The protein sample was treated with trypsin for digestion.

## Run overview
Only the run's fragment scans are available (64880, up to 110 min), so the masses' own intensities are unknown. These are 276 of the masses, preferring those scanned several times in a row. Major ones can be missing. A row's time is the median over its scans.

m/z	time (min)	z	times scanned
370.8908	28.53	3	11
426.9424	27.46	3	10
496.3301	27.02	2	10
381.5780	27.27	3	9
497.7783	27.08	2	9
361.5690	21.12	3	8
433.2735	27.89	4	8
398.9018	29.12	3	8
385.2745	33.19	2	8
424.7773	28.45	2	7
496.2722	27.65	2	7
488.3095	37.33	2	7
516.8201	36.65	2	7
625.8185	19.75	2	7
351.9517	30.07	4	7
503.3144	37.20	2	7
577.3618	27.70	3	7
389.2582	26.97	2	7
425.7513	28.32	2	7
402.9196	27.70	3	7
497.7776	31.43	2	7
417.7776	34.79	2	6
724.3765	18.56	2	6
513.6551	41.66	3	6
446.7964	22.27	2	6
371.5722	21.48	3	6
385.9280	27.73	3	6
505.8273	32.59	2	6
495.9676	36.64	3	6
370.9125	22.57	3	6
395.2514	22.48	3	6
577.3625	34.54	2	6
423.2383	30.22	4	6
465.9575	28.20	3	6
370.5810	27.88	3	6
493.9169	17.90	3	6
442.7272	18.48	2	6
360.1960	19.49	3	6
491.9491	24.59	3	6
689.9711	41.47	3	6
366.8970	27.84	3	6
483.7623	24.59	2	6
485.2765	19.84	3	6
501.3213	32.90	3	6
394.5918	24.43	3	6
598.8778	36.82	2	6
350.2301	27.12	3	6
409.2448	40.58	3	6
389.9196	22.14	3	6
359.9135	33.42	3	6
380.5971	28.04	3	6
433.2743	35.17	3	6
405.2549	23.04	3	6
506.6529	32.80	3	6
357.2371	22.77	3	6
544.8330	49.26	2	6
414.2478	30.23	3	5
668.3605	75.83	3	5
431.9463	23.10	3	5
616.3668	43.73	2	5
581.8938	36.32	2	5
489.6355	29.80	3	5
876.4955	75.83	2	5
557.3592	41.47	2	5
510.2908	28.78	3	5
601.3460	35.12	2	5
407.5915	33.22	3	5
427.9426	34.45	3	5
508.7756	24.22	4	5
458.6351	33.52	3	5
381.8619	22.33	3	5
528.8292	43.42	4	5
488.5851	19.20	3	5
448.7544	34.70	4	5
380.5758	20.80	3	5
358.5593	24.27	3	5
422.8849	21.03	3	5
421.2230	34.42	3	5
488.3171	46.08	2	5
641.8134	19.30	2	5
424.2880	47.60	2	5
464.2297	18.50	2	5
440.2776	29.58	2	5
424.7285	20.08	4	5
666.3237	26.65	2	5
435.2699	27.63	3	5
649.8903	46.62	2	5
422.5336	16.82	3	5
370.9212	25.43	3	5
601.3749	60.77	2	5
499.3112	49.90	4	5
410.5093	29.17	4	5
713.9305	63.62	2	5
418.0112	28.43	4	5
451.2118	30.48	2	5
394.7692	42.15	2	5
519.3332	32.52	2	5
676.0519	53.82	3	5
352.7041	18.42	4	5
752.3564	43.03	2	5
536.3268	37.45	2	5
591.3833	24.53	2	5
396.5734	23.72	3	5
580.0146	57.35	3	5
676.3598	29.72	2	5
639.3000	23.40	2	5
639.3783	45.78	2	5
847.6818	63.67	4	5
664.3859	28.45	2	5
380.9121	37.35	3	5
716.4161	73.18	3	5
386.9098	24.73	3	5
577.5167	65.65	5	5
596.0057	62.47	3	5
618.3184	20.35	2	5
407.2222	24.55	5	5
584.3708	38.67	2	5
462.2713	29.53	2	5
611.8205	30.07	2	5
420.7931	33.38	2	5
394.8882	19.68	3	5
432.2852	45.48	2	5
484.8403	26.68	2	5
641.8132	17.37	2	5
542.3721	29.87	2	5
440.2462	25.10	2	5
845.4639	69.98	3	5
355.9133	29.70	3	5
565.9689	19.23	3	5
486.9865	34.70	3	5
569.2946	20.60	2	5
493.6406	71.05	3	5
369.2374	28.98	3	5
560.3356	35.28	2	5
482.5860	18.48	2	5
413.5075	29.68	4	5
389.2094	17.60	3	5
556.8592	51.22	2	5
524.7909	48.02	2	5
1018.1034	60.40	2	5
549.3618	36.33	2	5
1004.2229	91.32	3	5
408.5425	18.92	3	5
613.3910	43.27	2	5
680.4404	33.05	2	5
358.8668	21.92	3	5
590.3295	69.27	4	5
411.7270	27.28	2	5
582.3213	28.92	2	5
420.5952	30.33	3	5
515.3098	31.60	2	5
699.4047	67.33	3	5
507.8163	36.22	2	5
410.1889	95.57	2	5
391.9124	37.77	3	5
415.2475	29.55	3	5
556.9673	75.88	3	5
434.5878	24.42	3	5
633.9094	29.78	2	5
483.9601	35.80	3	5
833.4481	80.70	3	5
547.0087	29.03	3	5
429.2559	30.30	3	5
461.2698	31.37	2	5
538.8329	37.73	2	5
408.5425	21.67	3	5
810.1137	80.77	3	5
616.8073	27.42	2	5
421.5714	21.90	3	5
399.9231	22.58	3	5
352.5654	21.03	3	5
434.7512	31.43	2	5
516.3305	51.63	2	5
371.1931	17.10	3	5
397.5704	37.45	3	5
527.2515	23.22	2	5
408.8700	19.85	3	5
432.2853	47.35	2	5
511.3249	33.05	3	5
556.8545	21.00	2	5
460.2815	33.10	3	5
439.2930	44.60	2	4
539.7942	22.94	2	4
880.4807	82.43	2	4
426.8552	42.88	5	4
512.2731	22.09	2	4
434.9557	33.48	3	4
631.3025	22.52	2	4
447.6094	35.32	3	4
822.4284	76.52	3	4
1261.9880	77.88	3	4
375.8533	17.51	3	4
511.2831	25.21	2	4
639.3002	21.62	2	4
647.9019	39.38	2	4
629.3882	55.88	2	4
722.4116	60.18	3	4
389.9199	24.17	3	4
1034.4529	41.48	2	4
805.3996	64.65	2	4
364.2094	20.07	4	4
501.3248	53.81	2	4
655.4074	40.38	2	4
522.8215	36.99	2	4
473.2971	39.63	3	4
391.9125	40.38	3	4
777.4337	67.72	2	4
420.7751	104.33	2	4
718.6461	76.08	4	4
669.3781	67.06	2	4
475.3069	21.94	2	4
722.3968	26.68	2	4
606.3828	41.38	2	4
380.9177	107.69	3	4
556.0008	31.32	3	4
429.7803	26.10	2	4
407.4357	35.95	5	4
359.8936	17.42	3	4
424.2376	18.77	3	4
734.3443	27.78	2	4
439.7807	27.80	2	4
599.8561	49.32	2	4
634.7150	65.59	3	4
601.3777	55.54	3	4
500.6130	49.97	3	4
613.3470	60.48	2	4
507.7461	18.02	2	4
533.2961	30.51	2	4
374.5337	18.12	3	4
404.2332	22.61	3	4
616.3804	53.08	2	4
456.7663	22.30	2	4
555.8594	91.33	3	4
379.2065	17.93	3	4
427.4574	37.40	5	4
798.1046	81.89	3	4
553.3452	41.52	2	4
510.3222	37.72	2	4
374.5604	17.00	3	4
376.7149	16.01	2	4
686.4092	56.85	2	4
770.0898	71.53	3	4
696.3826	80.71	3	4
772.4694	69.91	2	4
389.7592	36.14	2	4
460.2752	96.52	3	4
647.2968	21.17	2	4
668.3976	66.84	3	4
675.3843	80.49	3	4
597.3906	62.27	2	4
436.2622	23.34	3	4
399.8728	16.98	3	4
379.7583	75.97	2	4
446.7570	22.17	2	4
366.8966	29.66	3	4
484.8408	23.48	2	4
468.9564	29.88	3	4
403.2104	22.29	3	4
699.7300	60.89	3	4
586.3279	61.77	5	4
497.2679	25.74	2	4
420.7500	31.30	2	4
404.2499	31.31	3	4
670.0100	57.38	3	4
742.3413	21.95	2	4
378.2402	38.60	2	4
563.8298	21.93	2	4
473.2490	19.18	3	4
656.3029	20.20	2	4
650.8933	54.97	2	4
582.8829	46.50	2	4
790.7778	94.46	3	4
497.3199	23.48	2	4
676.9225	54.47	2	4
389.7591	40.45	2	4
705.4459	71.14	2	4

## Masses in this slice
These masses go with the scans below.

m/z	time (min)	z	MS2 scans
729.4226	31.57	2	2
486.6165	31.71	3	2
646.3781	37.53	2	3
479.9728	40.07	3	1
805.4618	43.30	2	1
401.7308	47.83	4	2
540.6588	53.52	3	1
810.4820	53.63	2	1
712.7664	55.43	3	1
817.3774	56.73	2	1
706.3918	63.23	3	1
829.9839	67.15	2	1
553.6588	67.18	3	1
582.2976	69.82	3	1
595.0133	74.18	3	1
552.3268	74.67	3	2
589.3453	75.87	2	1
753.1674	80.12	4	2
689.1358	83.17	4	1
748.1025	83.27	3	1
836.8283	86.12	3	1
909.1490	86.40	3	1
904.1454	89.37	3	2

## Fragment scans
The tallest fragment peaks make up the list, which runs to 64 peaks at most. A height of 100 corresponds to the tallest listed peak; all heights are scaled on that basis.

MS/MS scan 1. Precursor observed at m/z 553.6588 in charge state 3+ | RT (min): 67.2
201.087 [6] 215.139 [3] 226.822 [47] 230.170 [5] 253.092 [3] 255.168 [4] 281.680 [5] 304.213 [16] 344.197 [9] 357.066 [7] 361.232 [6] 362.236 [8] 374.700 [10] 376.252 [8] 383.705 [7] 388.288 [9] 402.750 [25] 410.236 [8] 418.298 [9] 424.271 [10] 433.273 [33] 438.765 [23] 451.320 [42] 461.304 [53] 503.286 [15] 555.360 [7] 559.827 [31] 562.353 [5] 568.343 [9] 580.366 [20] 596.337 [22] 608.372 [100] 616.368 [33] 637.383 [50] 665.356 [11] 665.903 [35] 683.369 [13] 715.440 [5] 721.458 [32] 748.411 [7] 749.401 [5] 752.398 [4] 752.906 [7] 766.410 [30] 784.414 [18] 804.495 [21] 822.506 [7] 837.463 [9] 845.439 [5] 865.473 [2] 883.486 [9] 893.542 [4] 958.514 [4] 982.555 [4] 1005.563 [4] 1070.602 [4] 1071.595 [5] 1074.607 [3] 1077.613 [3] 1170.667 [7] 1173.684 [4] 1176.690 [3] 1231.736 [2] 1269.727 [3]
Fragment assignments: {"451.320": "y1", "580.366": "y2", "637.383": "y3", "837.463": "y5", "362.236": "b1", "461.304": "b2", "608.372": "b3", "721.458": "b4", "822.506": "b5", "893.542": "b6", "562.353": "y2-H2O", "281.680": "y2-H2O²⁺", "748.411": "y4-H2O", "749.401": "y4-NH3", "804.495": "b5-H2O", "201.087": "internal AE", "215.139": "internal LT"}
Possible sequences:
- (tmtpro)-GVFLTAEGEK(tmtpro) [0.99]
Likely also present: (tmtpro)-AGYSTVVLIEGPDK(tmtpro)R [z=4] - b2 433.273, b3 596.337, b4 683.369, b5 784.414, b6 883.486, b7 982.555, y6 1005.563, y8 1231.736

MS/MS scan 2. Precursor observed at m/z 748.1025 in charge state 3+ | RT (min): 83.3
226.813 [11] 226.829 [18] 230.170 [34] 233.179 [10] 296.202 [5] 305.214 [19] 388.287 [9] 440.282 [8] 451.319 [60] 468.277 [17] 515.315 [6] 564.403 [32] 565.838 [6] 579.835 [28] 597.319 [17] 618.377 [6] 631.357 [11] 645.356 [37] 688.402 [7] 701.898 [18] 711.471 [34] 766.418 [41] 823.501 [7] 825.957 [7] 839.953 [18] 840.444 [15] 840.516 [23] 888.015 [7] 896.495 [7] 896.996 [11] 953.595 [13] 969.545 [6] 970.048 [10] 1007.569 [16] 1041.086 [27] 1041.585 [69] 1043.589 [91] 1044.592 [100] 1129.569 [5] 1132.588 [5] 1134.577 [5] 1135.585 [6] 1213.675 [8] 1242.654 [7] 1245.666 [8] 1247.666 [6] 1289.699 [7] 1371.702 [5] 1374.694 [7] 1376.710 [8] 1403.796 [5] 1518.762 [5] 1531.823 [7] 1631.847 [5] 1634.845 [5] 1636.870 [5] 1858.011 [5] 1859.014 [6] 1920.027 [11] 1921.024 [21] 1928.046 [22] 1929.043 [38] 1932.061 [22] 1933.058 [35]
Fragment assignments: {"451.319": "y1", "564.403": "y2", "711.471": "y3", "840.516": "y4", "953.595": "y5", "1213.675": "y7", "823.501": "y8²⁺", "888.015": "y9²⁺", "468.277": "b1", "597.319": "b2", "515.315": "b3²⁺", "579.835": "b4²⁺", "1289.699": "b5", "645.356": "b5²⁺", "701.898": "b6²⁺", "1531.823": "b7", "766.418": "b7²⁺", "839.953": "b8²⁺", "896.495": "b9²⁺", "440.282": "a1", "305.214": "intact tag", "896.996": "b9²⁺+i"}
Possible sequences:
- (tmtpro)-YEK(tmtpro)EMIEFLK(tmtpro) [0.99]

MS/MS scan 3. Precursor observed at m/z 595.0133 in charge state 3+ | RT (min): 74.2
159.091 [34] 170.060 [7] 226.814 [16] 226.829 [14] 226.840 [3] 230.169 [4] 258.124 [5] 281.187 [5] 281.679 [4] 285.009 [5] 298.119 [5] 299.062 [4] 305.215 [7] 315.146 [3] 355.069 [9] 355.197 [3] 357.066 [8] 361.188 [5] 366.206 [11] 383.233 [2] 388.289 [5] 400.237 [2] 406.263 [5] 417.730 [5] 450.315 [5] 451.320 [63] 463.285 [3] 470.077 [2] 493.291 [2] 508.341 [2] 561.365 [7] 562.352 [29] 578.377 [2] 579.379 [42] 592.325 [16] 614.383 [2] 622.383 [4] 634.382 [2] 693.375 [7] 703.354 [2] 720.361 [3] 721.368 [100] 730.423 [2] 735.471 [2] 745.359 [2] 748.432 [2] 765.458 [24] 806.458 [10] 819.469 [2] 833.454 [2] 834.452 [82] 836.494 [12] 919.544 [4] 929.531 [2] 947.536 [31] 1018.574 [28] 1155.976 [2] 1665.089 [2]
Fragment assignments: {"451.320": "y1", "579.379": "y2", "765.458": "y3", "383.233": "y3²⁺", "836.494": "y4", "406.263": "b1", "463.285": "b2", "592.325": "b3", "721.368": "b4", "834.452": "b5", "947.536": "b6", "1018.574": "b7", "561.365": "y2-H2O", "562.352": "y2-NH3", "281.679": "y2-NH3²⁺", "748.432": "y3-NH3", "819.469": "y4-NH3", "703.354": "b4-H2O", "929.531": "b6-H2O", "693.375": "a4", "806.458": "a5", "919.544": "a6", "258.124": "internal AW", "315.146": "internal WQ", "159.091": "imm. W", "305.215": "intact tag"}
Possible sequences:
- (tmtpro)-TGEELLAWQK(tmtpro) [0.99]

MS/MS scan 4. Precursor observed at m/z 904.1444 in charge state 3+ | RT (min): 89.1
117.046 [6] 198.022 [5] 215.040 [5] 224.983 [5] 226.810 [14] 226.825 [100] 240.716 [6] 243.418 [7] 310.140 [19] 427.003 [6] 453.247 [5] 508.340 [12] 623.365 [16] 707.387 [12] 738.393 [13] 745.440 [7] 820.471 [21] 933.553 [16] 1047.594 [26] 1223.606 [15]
Fragment assignments: {"508.340": "y2", "623.365": "y3", "738.393": "y4", "1223.606": "y8", "707.387": "b4", "820.471": "b5", "933.553": "b6", "1047.594": "b7"}
Possible sequences:
- (tmtpro)-SVSELLNPETLPMAWDN(deam)GK(tmtpro) [0.90]

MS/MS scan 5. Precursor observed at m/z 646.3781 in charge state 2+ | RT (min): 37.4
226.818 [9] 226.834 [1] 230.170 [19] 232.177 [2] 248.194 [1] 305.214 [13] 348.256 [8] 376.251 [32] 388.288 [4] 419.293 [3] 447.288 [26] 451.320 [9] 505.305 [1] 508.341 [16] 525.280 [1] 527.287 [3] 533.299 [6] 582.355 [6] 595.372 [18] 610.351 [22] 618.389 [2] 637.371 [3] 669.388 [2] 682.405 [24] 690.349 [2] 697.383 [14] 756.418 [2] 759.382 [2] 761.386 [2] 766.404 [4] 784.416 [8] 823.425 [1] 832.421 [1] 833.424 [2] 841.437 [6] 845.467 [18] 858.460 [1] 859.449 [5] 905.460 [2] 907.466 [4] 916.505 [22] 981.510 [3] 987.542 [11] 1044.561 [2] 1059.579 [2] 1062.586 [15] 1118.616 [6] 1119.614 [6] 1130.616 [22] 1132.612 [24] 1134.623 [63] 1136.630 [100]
Fragment assignments: {"451.320": "y1", "508.341": "y2", "595.372": "y3", "682.405": "y4", "845.467": "y5", "916.505": "y6", "376.251": "b1", "447.288": "b2", "610.351": "b3", "697.383": "b4", "784.416": "b5", "841.437": "b6", "766.404": "b5-H2O", "823.425": "b6-H2O", "348.256": "a1", "419.293": "a2", "582.355": "a3", "669.388": "a4", "756.418": "a5", "637.371": "precursor-H2O²⁺", "305.214": "intact tag"}
Possible sequences:
- (tmtpro)-AAYSSGK(tmtpro) [0.99]

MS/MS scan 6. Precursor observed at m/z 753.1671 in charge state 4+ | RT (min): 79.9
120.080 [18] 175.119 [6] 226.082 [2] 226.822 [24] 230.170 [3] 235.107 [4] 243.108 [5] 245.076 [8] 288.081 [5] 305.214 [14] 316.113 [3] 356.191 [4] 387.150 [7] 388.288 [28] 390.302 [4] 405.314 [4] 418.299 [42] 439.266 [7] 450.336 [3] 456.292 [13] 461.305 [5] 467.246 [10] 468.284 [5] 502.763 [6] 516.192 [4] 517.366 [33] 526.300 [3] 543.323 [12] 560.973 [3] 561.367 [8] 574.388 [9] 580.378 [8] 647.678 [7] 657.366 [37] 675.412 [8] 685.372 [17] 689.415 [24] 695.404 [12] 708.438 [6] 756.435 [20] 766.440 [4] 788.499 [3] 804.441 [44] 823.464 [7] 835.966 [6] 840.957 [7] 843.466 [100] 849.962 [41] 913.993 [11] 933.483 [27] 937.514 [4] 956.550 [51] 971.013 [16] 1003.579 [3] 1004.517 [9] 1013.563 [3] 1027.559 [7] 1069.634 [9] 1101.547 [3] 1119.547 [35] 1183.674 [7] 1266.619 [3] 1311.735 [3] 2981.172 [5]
Fragment assignments: {"175.119": "y1", "456.292": "y4", "543.323": "y5", "657.366": "y6", "756.435": "y7", "843.466": "y8", "956.550": "y9", "1069.634": "y10", "1183.674": "y11", "1311.735": "y12", "1003.579": "y15²⁺", "418.299": "b1", "517.366": "b2", "574.388": "b3", "689.415": "b4", "804.441": "b5", "933.483": "b6", "1004.517": "b7", "1119.547": "b8", "1266.619": "b9", "849.962": "b10²⁺", "913.993": "b11²⁺", "971.013": "b12²⁺", "1027.559": "b13²⁺", "439.266": "y4-NH3", "526.300": "y5-NH3", "1101.547": "b8-H2O", "840.957": "b10-H2O²⁺", "390.302": "a1", "243.108": "internal QN", "245.076": "internal DE", "288.081": "internal GDD", "316.113": "internal DEA", "356.191": "internal QNL", "387.150": "internal VGDD", "561.367": "internal K(tmtpro)Q", "580.378": "internal FK(tmtpro)", "675.412": "internal K(tmtpro)QN", "695.404": "internal DFK(tmtpro)", "708.438": "internal FK(tmtpro)Q", "766.440": "internal ADFK(tmtpro)", "788.499": "internal K(tmtpro)QNL", "823.464": "internal DFK(tmtpro)Q", "120.080": "imm. F", "305.214": "intact tag"}
Possible sequences:
- (tmtpro)-IVGDDEADFK(tmtpro)QNLISVNSPIAR [0.99]

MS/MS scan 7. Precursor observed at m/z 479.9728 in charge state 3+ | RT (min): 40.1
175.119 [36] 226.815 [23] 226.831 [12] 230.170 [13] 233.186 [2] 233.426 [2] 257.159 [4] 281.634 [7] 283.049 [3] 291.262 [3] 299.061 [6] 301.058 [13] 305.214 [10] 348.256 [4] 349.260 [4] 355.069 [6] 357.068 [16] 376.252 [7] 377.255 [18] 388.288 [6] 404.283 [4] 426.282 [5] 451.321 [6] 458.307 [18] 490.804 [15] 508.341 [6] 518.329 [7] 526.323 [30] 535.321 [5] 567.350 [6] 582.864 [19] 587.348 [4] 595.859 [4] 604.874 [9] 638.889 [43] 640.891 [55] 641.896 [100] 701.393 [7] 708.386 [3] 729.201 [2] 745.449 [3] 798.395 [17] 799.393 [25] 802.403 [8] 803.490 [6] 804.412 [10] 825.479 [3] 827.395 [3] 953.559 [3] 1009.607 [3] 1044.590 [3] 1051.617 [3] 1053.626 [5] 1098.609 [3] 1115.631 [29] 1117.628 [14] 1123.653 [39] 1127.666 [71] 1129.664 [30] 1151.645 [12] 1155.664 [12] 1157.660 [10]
Fragment assignments: {"175.119": "y1", "458.307": "y4", "587.348": "y5", "701.393": "y6", "426.282": "b2²⁺", "490.804": "b3²⁺", "526.323": "b4²⁺", "582.864": "b5²⁺", "257.159": "y2-NH3", "305.214": "intact tag"}
Possible sequences:
- (tmtpro)-K(tmtpro)NEALVR [0.99]

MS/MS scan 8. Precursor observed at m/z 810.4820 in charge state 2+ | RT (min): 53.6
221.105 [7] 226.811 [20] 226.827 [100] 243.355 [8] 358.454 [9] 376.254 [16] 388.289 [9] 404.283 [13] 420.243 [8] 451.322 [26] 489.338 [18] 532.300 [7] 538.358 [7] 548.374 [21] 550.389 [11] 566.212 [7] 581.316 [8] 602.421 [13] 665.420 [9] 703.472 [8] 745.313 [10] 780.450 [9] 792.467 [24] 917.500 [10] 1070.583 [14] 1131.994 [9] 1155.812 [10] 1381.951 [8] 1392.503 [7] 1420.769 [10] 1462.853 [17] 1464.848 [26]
Fragment assignments: {"451.322": "y1", "550.389": "y2", "665.420": "y3", "780.450": "y4", "917.500": "y5", "376.254": "b1", "489.338": "b2", "602.421": "b3", "703.472": "b4", "1070.583": "b7"}
Possible sequences:
- (tmtpro)-ALLTHDDVK(tmtpro) [0.99]

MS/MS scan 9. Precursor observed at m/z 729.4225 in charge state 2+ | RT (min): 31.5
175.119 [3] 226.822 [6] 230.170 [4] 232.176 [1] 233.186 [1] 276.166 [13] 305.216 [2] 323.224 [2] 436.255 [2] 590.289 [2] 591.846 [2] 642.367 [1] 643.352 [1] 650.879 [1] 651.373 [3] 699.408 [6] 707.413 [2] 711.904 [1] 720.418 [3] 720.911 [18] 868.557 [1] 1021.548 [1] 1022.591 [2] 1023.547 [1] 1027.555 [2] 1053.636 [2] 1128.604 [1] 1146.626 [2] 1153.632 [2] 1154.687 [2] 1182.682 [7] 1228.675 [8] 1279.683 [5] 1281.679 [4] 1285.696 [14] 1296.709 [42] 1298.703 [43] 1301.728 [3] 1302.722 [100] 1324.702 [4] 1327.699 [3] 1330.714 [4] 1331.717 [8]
Fragment assignments: {"175.119": "y1", "276.166": "y2", "590.289": "y5", "1022.591": "y6", "436.255": "b1", "868.557": "b2", "1053.636": "b4", "1182.682": "b5", "591.846": "b5²⁺", "642.367": "b6²⁺", "1154.687": "a5", "720.418": "precursor-H2O²⁺", "720.911": "precursor-NH3²⁺", "305.216": "intact tag"}
Possible sequences:
- (tmtpro)-MK(tmtpro)GQETR [0.99]

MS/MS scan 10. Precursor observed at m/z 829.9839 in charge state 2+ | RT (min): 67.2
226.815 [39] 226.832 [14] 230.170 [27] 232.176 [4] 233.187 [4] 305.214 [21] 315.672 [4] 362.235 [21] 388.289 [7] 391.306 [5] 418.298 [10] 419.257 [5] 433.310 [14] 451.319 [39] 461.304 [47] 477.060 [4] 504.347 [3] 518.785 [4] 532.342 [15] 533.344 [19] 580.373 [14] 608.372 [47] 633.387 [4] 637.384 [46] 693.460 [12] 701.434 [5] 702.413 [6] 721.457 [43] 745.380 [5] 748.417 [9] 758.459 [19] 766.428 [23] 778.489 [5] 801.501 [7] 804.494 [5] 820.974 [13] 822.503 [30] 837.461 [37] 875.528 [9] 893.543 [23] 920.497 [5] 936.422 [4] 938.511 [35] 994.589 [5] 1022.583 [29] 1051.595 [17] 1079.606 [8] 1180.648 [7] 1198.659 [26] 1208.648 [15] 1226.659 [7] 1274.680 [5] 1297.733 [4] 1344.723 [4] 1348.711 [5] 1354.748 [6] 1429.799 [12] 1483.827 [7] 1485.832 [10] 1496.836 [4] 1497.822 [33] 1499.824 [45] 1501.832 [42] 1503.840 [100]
Same neutral mass as scan 1, at another charge and at about the same time. Recurring here: that scan's b2, b3, b4, b5, b6, y1, y3 and y5.
Fragment assignments: {"451.319": "y1", "637.384": "y3", "766.428": "y4", "837.461": "y5", "938.511": "y6", "1051.595": "y7", "1198.659": "y8", "1297.733": "y9", "362.235": "b1", "461.304": "b2", "608.372": "b3", "721.457": "b4", "822.503": "b5", "893.543": "b6", "1022.583": "b7", "1079.606": "b8", "1208.648": "b9", "748.417": "y4-H2O", "920.497": "y6-H2O", "1180.648": "y8-H2O", "804.494": "b5-H2O", "875.528": "b6-H2O", "433.310": "a2", "693.460": "a4", "994.589": "a7", "820.974": "precursor-H2O²⁺", "305.214": "intact tag"}
Possible sequences:
- (tmtpro)-GVFLTAEGEK(tmtpro) [0.99]

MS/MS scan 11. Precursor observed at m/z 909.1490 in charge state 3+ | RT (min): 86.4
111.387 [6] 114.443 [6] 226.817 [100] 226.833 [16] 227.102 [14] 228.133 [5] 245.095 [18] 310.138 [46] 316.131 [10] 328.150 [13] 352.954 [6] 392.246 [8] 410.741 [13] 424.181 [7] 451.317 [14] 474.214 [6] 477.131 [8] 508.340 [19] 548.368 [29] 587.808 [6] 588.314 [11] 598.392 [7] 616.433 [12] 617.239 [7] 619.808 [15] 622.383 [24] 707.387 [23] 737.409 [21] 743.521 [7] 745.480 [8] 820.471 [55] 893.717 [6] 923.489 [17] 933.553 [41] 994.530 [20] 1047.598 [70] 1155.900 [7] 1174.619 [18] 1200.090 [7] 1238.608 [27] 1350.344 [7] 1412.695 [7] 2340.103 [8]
Relative to scan 4, the neutral mass is about 15.01 Da heavier. Recurring here: scan 4's b4, b5, b6, b7 and y2. Shifted by that mass: scan 4's y8 to 1238.608.
Fragment assignments: {"451.317": "y1", "508.340": "y2", "622.383": "y3", "737.409": "y4", "923.489": "y5", "994.530": "y6", "1238.608": "y8", "619.808": "y8²⁺", "392.246": "b1", "707.387": "b4", "820.471": "b5", "933.553": "b6", "1047.598": "b7", "1174.619": "y8-CH4SO", "587.808": "y8-CH4SO²⁺", "227.102": "internal PE", "228.133": "internal LN", "245.095": "internal PM(ox)", "310.138": "internal PET-H2O", "316.131": "internal PM(ox)A", "328.150": "internal PET", "617.239": "internal PM(ox)AWD"}
Possible sequences:
- (tmtpro)-SVSELLNPETLPM(ox)AWDNGK(tmtpro) [0.99]

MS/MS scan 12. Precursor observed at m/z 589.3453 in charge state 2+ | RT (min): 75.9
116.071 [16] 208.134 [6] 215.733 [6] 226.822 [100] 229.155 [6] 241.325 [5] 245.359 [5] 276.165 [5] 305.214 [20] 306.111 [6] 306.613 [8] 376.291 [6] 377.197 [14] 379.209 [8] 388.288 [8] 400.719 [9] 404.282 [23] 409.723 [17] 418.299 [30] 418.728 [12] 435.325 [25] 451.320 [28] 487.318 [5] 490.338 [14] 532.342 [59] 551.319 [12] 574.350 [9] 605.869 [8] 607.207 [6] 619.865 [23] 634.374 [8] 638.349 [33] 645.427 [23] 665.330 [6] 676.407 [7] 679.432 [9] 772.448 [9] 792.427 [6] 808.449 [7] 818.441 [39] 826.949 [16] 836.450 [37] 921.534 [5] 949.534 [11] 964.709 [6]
Fragment assignments: {"116.071": "y1", "229.155": "y2", "404.282": "b1", "551.319": "b2", "638.349": "b3", "836.450": "b5", "949.534": "b6", "487.318": "b2-CH4SO", "574.350": "b3-CH4SO", "772.448": "b5-CH4SO", "818.441": "b5-H2O", "376.291": "a1", "921.534": "a6", "305.214": "intact tag"}
Possible sequences:
- (tmtpro)-VM(ox)SPTLLP [0.99]

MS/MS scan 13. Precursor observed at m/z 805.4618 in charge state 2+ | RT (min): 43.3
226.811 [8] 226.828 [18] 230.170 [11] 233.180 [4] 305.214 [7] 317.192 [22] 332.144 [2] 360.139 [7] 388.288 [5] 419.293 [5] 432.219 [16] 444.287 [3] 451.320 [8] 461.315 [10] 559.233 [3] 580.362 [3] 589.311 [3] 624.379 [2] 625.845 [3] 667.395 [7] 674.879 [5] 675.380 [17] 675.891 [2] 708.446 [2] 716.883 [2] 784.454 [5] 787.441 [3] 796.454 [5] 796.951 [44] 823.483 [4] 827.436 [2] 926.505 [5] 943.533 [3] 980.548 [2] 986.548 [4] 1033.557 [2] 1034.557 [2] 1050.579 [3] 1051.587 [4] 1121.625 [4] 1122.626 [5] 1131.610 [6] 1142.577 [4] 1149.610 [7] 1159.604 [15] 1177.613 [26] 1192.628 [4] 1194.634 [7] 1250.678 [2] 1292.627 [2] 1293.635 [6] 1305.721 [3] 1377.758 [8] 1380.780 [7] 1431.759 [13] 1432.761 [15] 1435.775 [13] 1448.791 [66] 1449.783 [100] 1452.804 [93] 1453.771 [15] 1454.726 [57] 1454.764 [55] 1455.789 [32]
Fragment assignments: {"451.320": "y1", "580.362": "y2", "667.395": "y3", "823.483": "y5", "986.548": "y6", "1149.610": "y7", "461.315": "b1", "624.379": "b2", "787.441": "b3", "943.533": "b5", "1159.604": "b7", "1131.610": "y7-H2O", "827.436": "b4-NH3", "926.505": "b5-NH3", "1142.577": "b7-NH3", "796.454": "precursor-H2O²⁺", "796.951": "precursor-NH3²⁺", "305.214": "intact tag"}
Possible sequences:
- (tmtpro)-RYYGVSEK(tmtpro) [0.99]

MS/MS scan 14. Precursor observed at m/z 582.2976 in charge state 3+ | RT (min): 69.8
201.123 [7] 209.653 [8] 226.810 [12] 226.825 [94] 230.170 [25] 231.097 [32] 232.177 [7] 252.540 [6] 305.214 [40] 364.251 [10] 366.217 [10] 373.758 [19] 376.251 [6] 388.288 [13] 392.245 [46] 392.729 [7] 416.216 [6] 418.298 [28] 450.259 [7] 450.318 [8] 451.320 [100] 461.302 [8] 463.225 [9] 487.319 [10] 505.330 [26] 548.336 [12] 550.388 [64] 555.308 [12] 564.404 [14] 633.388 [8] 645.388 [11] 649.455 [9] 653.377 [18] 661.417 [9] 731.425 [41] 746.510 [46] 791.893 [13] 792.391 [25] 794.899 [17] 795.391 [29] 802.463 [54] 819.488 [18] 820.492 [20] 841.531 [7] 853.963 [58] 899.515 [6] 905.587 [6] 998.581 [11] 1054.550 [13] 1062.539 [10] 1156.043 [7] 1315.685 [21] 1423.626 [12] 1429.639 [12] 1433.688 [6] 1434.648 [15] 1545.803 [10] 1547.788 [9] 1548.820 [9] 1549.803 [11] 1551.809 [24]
Fragment assignments: none made
Possible sequences: no reliable match

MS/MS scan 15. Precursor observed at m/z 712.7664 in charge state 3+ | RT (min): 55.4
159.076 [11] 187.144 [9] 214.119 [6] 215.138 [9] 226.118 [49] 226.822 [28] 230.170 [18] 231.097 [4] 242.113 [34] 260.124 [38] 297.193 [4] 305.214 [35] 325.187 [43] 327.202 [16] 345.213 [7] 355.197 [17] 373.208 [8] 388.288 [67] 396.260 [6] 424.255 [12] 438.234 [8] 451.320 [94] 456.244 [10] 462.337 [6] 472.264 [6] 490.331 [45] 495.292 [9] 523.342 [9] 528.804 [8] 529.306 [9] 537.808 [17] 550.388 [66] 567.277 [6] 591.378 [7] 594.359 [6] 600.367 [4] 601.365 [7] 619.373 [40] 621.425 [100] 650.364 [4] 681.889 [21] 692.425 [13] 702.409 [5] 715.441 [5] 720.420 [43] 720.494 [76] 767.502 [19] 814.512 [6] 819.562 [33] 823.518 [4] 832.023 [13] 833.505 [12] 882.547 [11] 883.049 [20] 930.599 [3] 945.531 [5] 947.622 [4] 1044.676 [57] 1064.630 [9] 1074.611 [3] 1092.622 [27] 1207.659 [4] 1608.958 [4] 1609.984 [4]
Fragment assignments: {"451.320": "y1", "550.388": "y2", "621.425": "y3", "720.494": "y4", "819.562": "y5", "947.622": "y6", "1044.676": "y7", "767.502": "y9²⁺", "832.023": "y10²⁺", "882.547": "y11²⁺", "159.076": "b2", "260.124": "b3", "373.208": "b4", "1092.622": "b8", "930.599": "y6-NH3", "242.113": "b3-H2O", "355.197": "b4-H2O", "456.244": "b5-H2O", "1074.611": "b8-H2O", "537.808": "b8-H2O²⁺", "650.364": "b10-H2O²⁺", "345.213": "a4", "1064.630": "a8", "187.144": "internal TL-CO", "215.138": "internal TL", "226.118": "internal PQ", "231.097": "internal TE", "325.187": "internal PQV", "327.202": "internal QVV", "424.255": "internal PQVV", "462.337": "internal GK(tmtpro)-CO", "490.331": "internal GK(tmtpro)", "495.292": "internal PQVVA", "594.359": "internal PQVVAV", "601.365": "internal EGK(tmtpro)-H2O", "619.373": "internal EGK(tmtpro)", "715.441": "internal GK(tmtpro)PQ", "720.420": "internal TEGK(tmtpro)", "305.214": "intact tag", "883.049": "y11²⁺+i"}
Possible sequences:
- TGTLTEGK(tmtpro)PQVVAVK(tmtpro) [0.99]

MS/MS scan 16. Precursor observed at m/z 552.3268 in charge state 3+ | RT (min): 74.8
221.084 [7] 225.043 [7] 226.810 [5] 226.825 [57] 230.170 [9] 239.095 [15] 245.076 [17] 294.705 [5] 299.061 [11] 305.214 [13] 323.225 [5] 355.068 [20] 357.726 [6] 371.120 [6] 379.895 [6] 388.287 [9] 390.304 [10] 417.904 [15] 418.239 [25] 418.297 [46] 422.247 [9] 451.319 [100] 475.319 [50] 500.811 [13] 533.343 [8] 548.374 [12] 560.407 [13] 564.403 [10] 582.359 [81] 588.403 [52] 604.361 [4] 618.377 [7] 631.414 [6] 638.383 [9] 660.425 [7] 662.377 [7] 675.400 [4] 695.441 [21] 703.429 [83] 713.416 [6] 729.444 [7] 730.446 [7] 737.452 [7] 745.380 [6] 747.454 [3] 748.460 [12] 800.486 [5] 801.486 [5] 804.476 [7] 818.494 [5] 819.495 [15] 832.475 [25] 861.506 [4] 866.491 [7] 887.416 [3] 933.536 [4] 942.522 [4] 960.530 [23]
Fragment assignments: {"451.319": "y1", "582.359": "y2", "695.441": "y3", "418.297": "b1", "475.319": "b2", "588.403": "b3", "703.429": "b4", "832.475": "b5", "960.530": "b6", "942.522": "b6-H2O", "390.304": "a1", "560.407": "a3", "804.476": "a5", "245.076": "internal DE", "305.214": "intact tag"}
Possible sequences:
- (tmtpro)-LGLDEQLMK(tmtpro) [0.99]

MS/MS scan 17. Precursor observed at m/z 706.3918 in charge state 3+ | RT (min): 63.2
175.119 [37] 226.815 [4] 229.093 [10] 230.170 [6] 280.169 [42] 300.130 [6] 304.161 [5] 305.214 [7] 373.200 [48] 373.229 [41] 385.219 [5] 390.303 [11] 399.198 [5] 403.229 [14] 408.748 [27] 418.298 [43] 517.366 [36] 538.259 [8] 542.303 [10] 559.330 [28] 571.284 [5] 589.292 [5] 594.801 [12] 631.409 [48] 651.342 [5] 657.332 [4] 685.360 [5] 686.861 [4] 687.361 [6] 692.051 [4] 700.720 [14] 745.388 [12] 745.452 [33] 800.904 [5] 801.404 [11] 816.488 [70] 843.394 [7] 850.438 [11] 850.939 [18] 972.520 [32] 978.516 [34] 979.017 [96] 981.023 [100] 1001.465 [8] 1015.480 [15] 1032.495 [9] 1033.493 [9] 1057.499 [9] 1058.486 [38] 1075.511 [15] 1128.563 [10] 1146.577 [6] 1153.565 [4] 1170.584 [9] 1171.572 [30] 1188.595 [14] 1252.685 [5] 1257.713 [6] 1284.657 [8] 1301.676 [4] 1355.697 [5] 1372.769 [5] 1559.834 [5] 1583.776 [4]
Fragment assignments: {"175.119": "y1", "304.161": "y2", "403.229": "y3", "559.330": "y4", "280.169": "y4²⁺", "745.388": "y6", "373.200": "y6²⁺", "1075.511": "y10", "538.259": "y10²⁺", "1188.595": "y11", "594.801": "y11²⁺", "1301.676": "y12", "651.342": "y12²⁺", "686.861": "y13²⁺", "800.904": "y15²⁺", "850.438": "y16²⁺", "418.298": "b1", "517.366": "b2", "631.409": "b3", "745.452": "b4", "816.488": "b5", "1372.769": "b11", "385.219": "y3-H2O", "542.303": "y4-NH3", "657.332": "y5-NH3", "843.394": "y7-NH3", "1001.465": "y9-NH3", "1057.499": "y10-H2O", "1058.486": "y10-NH3", "1170.584": "y11-H2O", "1171.572": "y11-NH3", "1284.657": "y12-NH3", "1355.697": "y13-NH3", "1583.776": "y15-NH3", "390.303": "a1", "700.720": "precursor-NH3³⁺", "229.093": "internal NN", "300.130": "internal NNA", "399.198": "internal VNNA", "305.214": "intact tag", "687.361": "y13²⁺+i", "850.939": "y16²⁺+i"}
Possible sequences:
- (tmtpro)-LVNNAILGGTDADRVER [0.99]

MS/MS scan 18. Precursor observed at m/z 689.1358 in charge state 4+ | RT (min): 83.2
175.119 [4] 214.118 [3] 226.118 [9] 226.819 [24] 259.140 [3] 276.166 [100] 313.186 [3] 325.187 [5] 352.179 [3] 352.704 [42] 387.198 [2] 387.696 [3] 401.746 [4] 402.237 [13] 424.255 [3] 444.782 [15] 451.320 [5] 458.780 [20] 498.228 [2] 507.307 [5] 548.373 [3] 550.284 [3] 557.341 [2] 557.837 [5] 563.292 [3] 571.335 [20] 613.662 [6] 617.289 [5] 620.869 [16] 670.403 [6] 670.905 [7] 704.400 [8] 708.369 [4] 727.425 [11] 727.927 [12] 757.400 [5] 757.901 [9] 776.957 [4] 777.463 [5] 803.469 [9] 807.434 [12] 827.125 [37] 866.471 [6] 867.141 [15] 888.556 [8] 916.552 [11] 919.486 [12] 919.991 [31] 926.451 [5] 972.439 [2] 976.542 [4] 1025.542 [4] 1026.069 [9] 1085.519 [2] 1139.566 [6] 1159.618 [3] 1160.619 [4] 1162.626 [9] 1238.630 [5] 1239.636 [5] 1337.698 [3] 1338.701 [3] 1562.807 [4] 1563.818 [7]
Fragment assignments: {"175.119": "y1", "276.166": "y2", "617.289": "y5", "387.198": "y6²⁺", "757.400": "y13²⁺", "919.486": "y16²⁺", "704.400": "b4", "352.704": "b4²⁺", "803.469": "b5", "402.237": "b5²⁺", "916.552": "b6", "458.780": "b6²⁺", "507.307": "b7²⁺", "571.335": "b8²⁺", "620.869": "b9²⁺", "670.403": "b10²⁺", "727.425": "b11²⁺", "776.957": "b12²⁺", "259.140": "y2-NH3", "972.439": "y8-NH3", "1085.519": "y9-NH3", "888.556": "a6", "214.118": "internal VN", "226.118": "internal PQ", "313.186": "internal VVN", "325.187": "internal PQV", "424.255": "internal PQVV", "498.228": "internal RPED", "670.905": "b10²⁺+i", "727.927": "b11²⁺+i", "757.901": "y13²⁺+i", "777.463": "b12²⁺+i"}
Possible sequences:
- (tmtpro)-RAGDVIPQVVNVVLSERPEDTR [0.99]

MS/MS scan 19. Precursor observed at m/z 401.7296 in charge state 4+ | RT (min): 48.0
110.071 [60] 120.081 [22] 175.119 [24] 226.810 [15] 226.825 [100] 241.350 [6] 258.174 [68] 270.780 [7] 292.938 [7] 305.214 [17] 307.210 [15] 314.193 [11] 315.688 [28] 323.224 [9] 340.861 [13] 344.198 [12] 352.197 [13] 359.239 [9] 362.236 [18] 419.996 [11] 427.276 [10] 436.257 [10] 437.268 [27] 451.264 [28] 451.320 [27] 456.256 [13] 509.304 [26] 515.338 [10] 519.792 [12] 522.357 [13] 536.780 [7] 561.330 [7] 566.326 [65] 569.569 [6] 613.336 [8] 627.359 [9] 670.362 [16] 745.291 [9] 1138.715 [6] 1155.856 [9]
Fragment assignments: {"175.119": "y1", "515.338": "y4", "258.174": "y4²⁺", "315.688": "y5²⁺", "344.198": "y6²⁺", "451.264": "y8²⁺", "519.792": "y9²⁺", "362.236": "b1", "509.304": "b2", "566.326": "b3", "352.197": "b4²⁺", "314.193": "y2-NH3", "427.276": "y3-NH3", "613.336": "y5-NH3", "670.362": "y6-NH3", "456.256": "internal N(deam)ALR", "110.071": "imm. H", "120.081": "imm. F", "305.214": "intact tag"}
Possible sequences:
- (tmtpro)-GFGHTLGN(deam)ALRR [0.99]

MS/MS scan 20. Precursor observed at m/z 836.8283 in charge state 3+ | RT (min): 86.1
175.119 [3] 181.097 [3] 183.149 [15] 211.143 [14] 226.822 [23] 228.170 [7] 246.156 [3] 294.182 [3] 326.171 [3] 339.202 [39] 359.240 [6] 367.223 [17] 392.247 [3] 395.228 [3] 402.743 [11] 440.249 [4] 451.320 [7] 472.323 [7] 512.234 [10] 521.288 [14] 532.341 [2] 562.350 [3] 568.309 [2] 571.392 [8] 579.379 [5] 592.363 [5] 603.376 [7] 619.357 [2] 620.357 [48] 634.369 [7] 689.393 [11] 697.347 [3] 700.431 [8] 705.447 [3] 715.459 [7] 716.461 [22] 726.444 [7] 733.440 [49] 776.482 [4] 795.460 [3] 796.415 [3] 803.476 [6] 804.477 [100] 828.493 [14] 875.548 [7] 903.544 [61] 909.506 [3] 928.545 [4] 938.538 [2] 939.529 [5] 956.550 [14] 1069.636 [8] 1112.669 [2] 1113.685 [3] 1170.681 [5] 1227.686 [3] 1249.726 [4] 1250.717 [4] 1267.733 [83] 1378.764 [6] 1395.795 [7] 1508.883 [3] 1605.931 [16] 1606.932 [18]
Fragment assignments: {"175.119": "y1", "246.156": "y2", "359.240": "y3", "472.323": "y4", "571.392": "y5", "700.431": "y6", "828.493": "y7", "956.550": "y8", "1069.636": "y9", "1170.681": "y10", "1267.733": "y11", "634.369": "y11²⁺", "1395.795": "y12", "1508.883": "y13", "1605.931": "y14", "803.476": "y14²⁺", "392.247": "b1", "521.288": "b2", "620.357": "b3", "733.440": "b4", "804.477": "b5", "903.544": "b6", "1113.685": "b8", "938.538": "y8-H2O", "939.529": "y8-NH3", "1249.726": "y11-H2O", "1250.717": "y11-NH3", "1378.764": "y12-NH3", "689.393": "y12-H2O²⁺", "592.363": "a3", "705.447": "a4", "776.482": "a5", "875.548": "a6", "183.149": "internal PL-CO", "211.143": "internal PL", "339.202": "internal PLQ", "440.249": "internal LQPT", "568.309": "internal PTLQQ", "697.347": "internal PTLQQE", "1606.932": "y14+i"}
Possible sequences:
- (tmtpro)-SEVLAVPLQPTLQQEVILAR [0.99]
Likely also present: (tmtpro)-QVAIPDIADLTSEQFQK(tmtpro) [z=3] - y1 451.320, b2 532.341, y2 579.379, b3 603.376, b4 716.461, y3 726.444, b6 928.545, b8 1112.669, b9 1227.686

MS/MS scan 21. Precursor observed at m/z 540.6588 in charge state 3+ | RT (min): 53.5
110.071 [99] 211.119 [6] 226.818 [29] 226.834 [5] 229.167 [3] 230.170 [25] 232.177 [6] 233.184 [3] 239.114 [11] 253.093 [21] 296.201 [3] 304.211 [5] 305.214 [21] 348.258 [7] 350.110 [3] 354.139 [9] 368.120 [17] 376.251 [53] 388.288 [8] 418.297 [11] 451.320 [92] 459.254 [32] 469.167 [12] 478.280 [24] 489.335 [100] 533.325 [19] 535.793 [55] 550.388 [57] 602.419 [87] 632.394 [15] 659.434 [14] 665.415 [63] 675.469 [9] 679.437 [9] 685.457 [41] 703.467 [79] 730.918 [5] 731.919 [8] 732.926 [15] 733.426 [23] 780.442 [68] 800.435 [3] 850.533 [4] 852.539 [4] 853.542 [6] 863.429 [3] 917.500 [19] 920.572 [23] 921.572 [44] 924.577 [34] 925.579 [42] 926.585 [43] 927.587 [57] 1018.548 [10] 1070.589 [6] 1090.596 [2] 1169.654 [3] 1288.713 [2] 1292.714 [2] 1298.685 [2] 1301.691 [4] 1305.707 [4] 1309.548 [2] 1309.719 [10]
Same neutral mass as scan 8, at another charge and at about the same time. Recurring here: that scan's b2, b3, b4, y1, y2, y3, y4 and y5.
Fragment assignments: {"451.320": "y1", "550.388": "y2", "665.415": "y3", "780.442": "y4", "917.500": "y5", "459.254": "y5²⁺", "1018.548": "y6", "376.251": "b1", "489.335": "b2", "602.419": "b3", "703.467": "b4", "478.280": "b6²⁺", "535.793": "b7²⁺", "1169.654": "b8", "685.457": "b4-H2O", "348.258": "a1", "675.469": "a4", "211.119": "internal TH-CO", "239.114": "internal TH", "253.093": "internal HD", "354.139": "internal THD", "368.120": "internal HDD", "469.167": "internal THDD", "110.071": "imm. H", "305.214": "intact tag"}
Possible sequences:
- (tmtpro)-ALLTHDDVK(tmtpro) [0.99]

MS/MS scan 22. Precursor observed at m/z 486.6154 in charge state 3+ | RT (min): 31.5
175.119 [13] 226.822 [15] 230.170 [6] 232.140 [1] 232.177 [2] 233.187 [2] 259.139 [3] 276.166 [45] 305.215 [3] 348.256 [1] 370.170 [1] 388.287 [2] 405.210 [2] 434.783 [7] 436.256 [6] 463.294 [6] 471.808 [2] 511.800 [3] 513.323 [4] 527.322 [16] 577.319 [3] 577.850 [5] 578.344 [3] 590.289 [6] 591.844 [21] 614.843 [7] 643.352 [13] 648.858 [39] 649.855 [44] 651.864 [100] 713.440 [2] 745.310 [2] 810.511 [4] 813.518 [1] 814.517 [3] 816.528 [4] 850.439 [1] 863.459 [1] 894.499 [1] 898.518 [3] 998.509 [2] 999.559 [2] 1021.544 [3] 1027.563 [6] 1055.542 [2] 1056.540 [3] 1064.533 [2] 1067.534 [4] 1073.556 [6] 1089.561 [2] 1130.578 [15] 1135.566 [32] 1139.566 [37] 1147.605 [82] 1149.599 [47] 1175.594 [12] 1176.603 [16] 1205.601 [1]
The same neutral mass as scan 9, in a different charge state and at about the same time. The peaks in common include scan 9's b1, b5²⁺, y1, y2 and y5.
Fragment assignments: {"175.119": "y1", "276.166": "y2", "405.210": "y3", "590.289": "y5", "511.800": "y6²⁺", "436.256": "b1", "434.783": "b2²⁺", "463.294": "b3²⁺", "527.322": "b4²⁺", "591.844": "b5²⁺", "259.139": "y2-NH3", "305.215": "intact tag"}
Possible sequences:
- (tmtpro)-MK(tmtpro)GQETR [0.99]

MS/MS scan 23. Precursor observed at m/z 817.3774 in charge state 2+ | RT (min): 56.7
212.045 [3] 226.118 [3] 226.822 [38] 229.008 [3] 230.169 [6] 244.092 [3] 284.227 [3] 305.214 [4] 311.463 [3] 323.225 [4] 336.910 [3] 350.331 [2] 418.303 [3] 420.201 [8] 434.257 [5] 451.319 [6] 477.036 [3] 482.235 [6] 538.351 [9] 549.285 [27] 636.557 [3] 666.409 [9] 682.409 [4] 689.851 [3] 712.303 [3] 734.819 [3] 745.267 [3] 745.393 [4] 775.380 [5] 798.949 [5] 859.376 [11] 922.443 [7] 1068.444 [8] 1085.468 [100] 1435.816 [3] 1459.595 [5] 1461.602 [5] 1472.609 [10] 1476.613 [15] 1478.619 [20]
Fragment assignments: {"420.201": "y3", "712.303": "y5", "859.376": "y6", "1085.468": "y8", "434.257": "b1", "549.285": "b2", "775.380": "b4", "922.443": "b5", "1068.444": "y8-NH3", "244.092": "internal EN", "305.214": "intact tag"}
Possible sequences:
- (tmtpro)-EDPEFYENMR [0.99]

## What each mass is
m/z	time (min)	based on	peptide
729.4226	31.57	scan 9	(tmtpro)-MK(tmtpro)GQETR
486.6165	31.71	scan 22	(tmtpro)-MK(tmtpro)GQETR
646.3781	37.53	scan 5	(tmtpro)-AAYSSGK(tmtpro)
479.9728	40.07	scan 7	(tmtpro)-K(tmtpro)NEALVR
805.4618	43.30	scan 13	(tmtpro)-RYYGVSEK(tmtpro)
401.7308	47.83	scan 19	(tmtpro)-GFGHTLGN(deam)ALRR
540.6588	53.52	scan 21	(tmtpro)-ALLTHDDVK(tmtpro)
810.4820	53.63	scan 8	(tmtpro)-ALLTHDDVK(tmtpro)
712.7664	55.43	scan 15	TGTLTEGK(tmtpro)PQVVAVK(tmtpro)
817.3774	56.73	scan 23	(tmtpro)-EDPEFYENMR
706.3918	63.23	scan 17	(tmtpro)-LVNNAILGGTDADRVER
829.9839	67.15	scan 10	(tmtpro)-GVFLTAEGEK(tmtpro)
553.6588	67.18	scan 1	(tmtpro)-GVFLTAEGEK(tmtpro)
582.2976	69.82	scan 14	unknown
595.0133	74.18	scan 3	(tmtpro)-TGEELLAWQK(tmtpro)
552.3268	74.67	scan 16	(tmtpro)-LGLDEQLMK(tmtpro)
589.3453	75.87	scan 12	(tmtpro)-VM(ox)SPTLLP
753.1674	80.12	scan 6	(tmtpro)-IVGDDEADFK(tmtpro)QNLISVNSPIAR
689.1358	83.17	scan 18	(tmtpro)-RAGDVIPQVVNVVLSERPEDTR
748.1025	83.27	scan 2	(tmtpro)-YEK(tmtpro)EMIEFLK(tmtpro)
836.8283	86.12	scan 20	(tmtpro)-SEVLAVPLQPTLQQEVILAR
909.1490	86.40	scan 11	(tmtpro)-SVSELLNPETLPM(ox)AWDNGK(tmtpro)
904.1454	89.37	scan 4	(tmtpro)-SVSELLNPETLPMAWDN(deam)GK(tmtpro)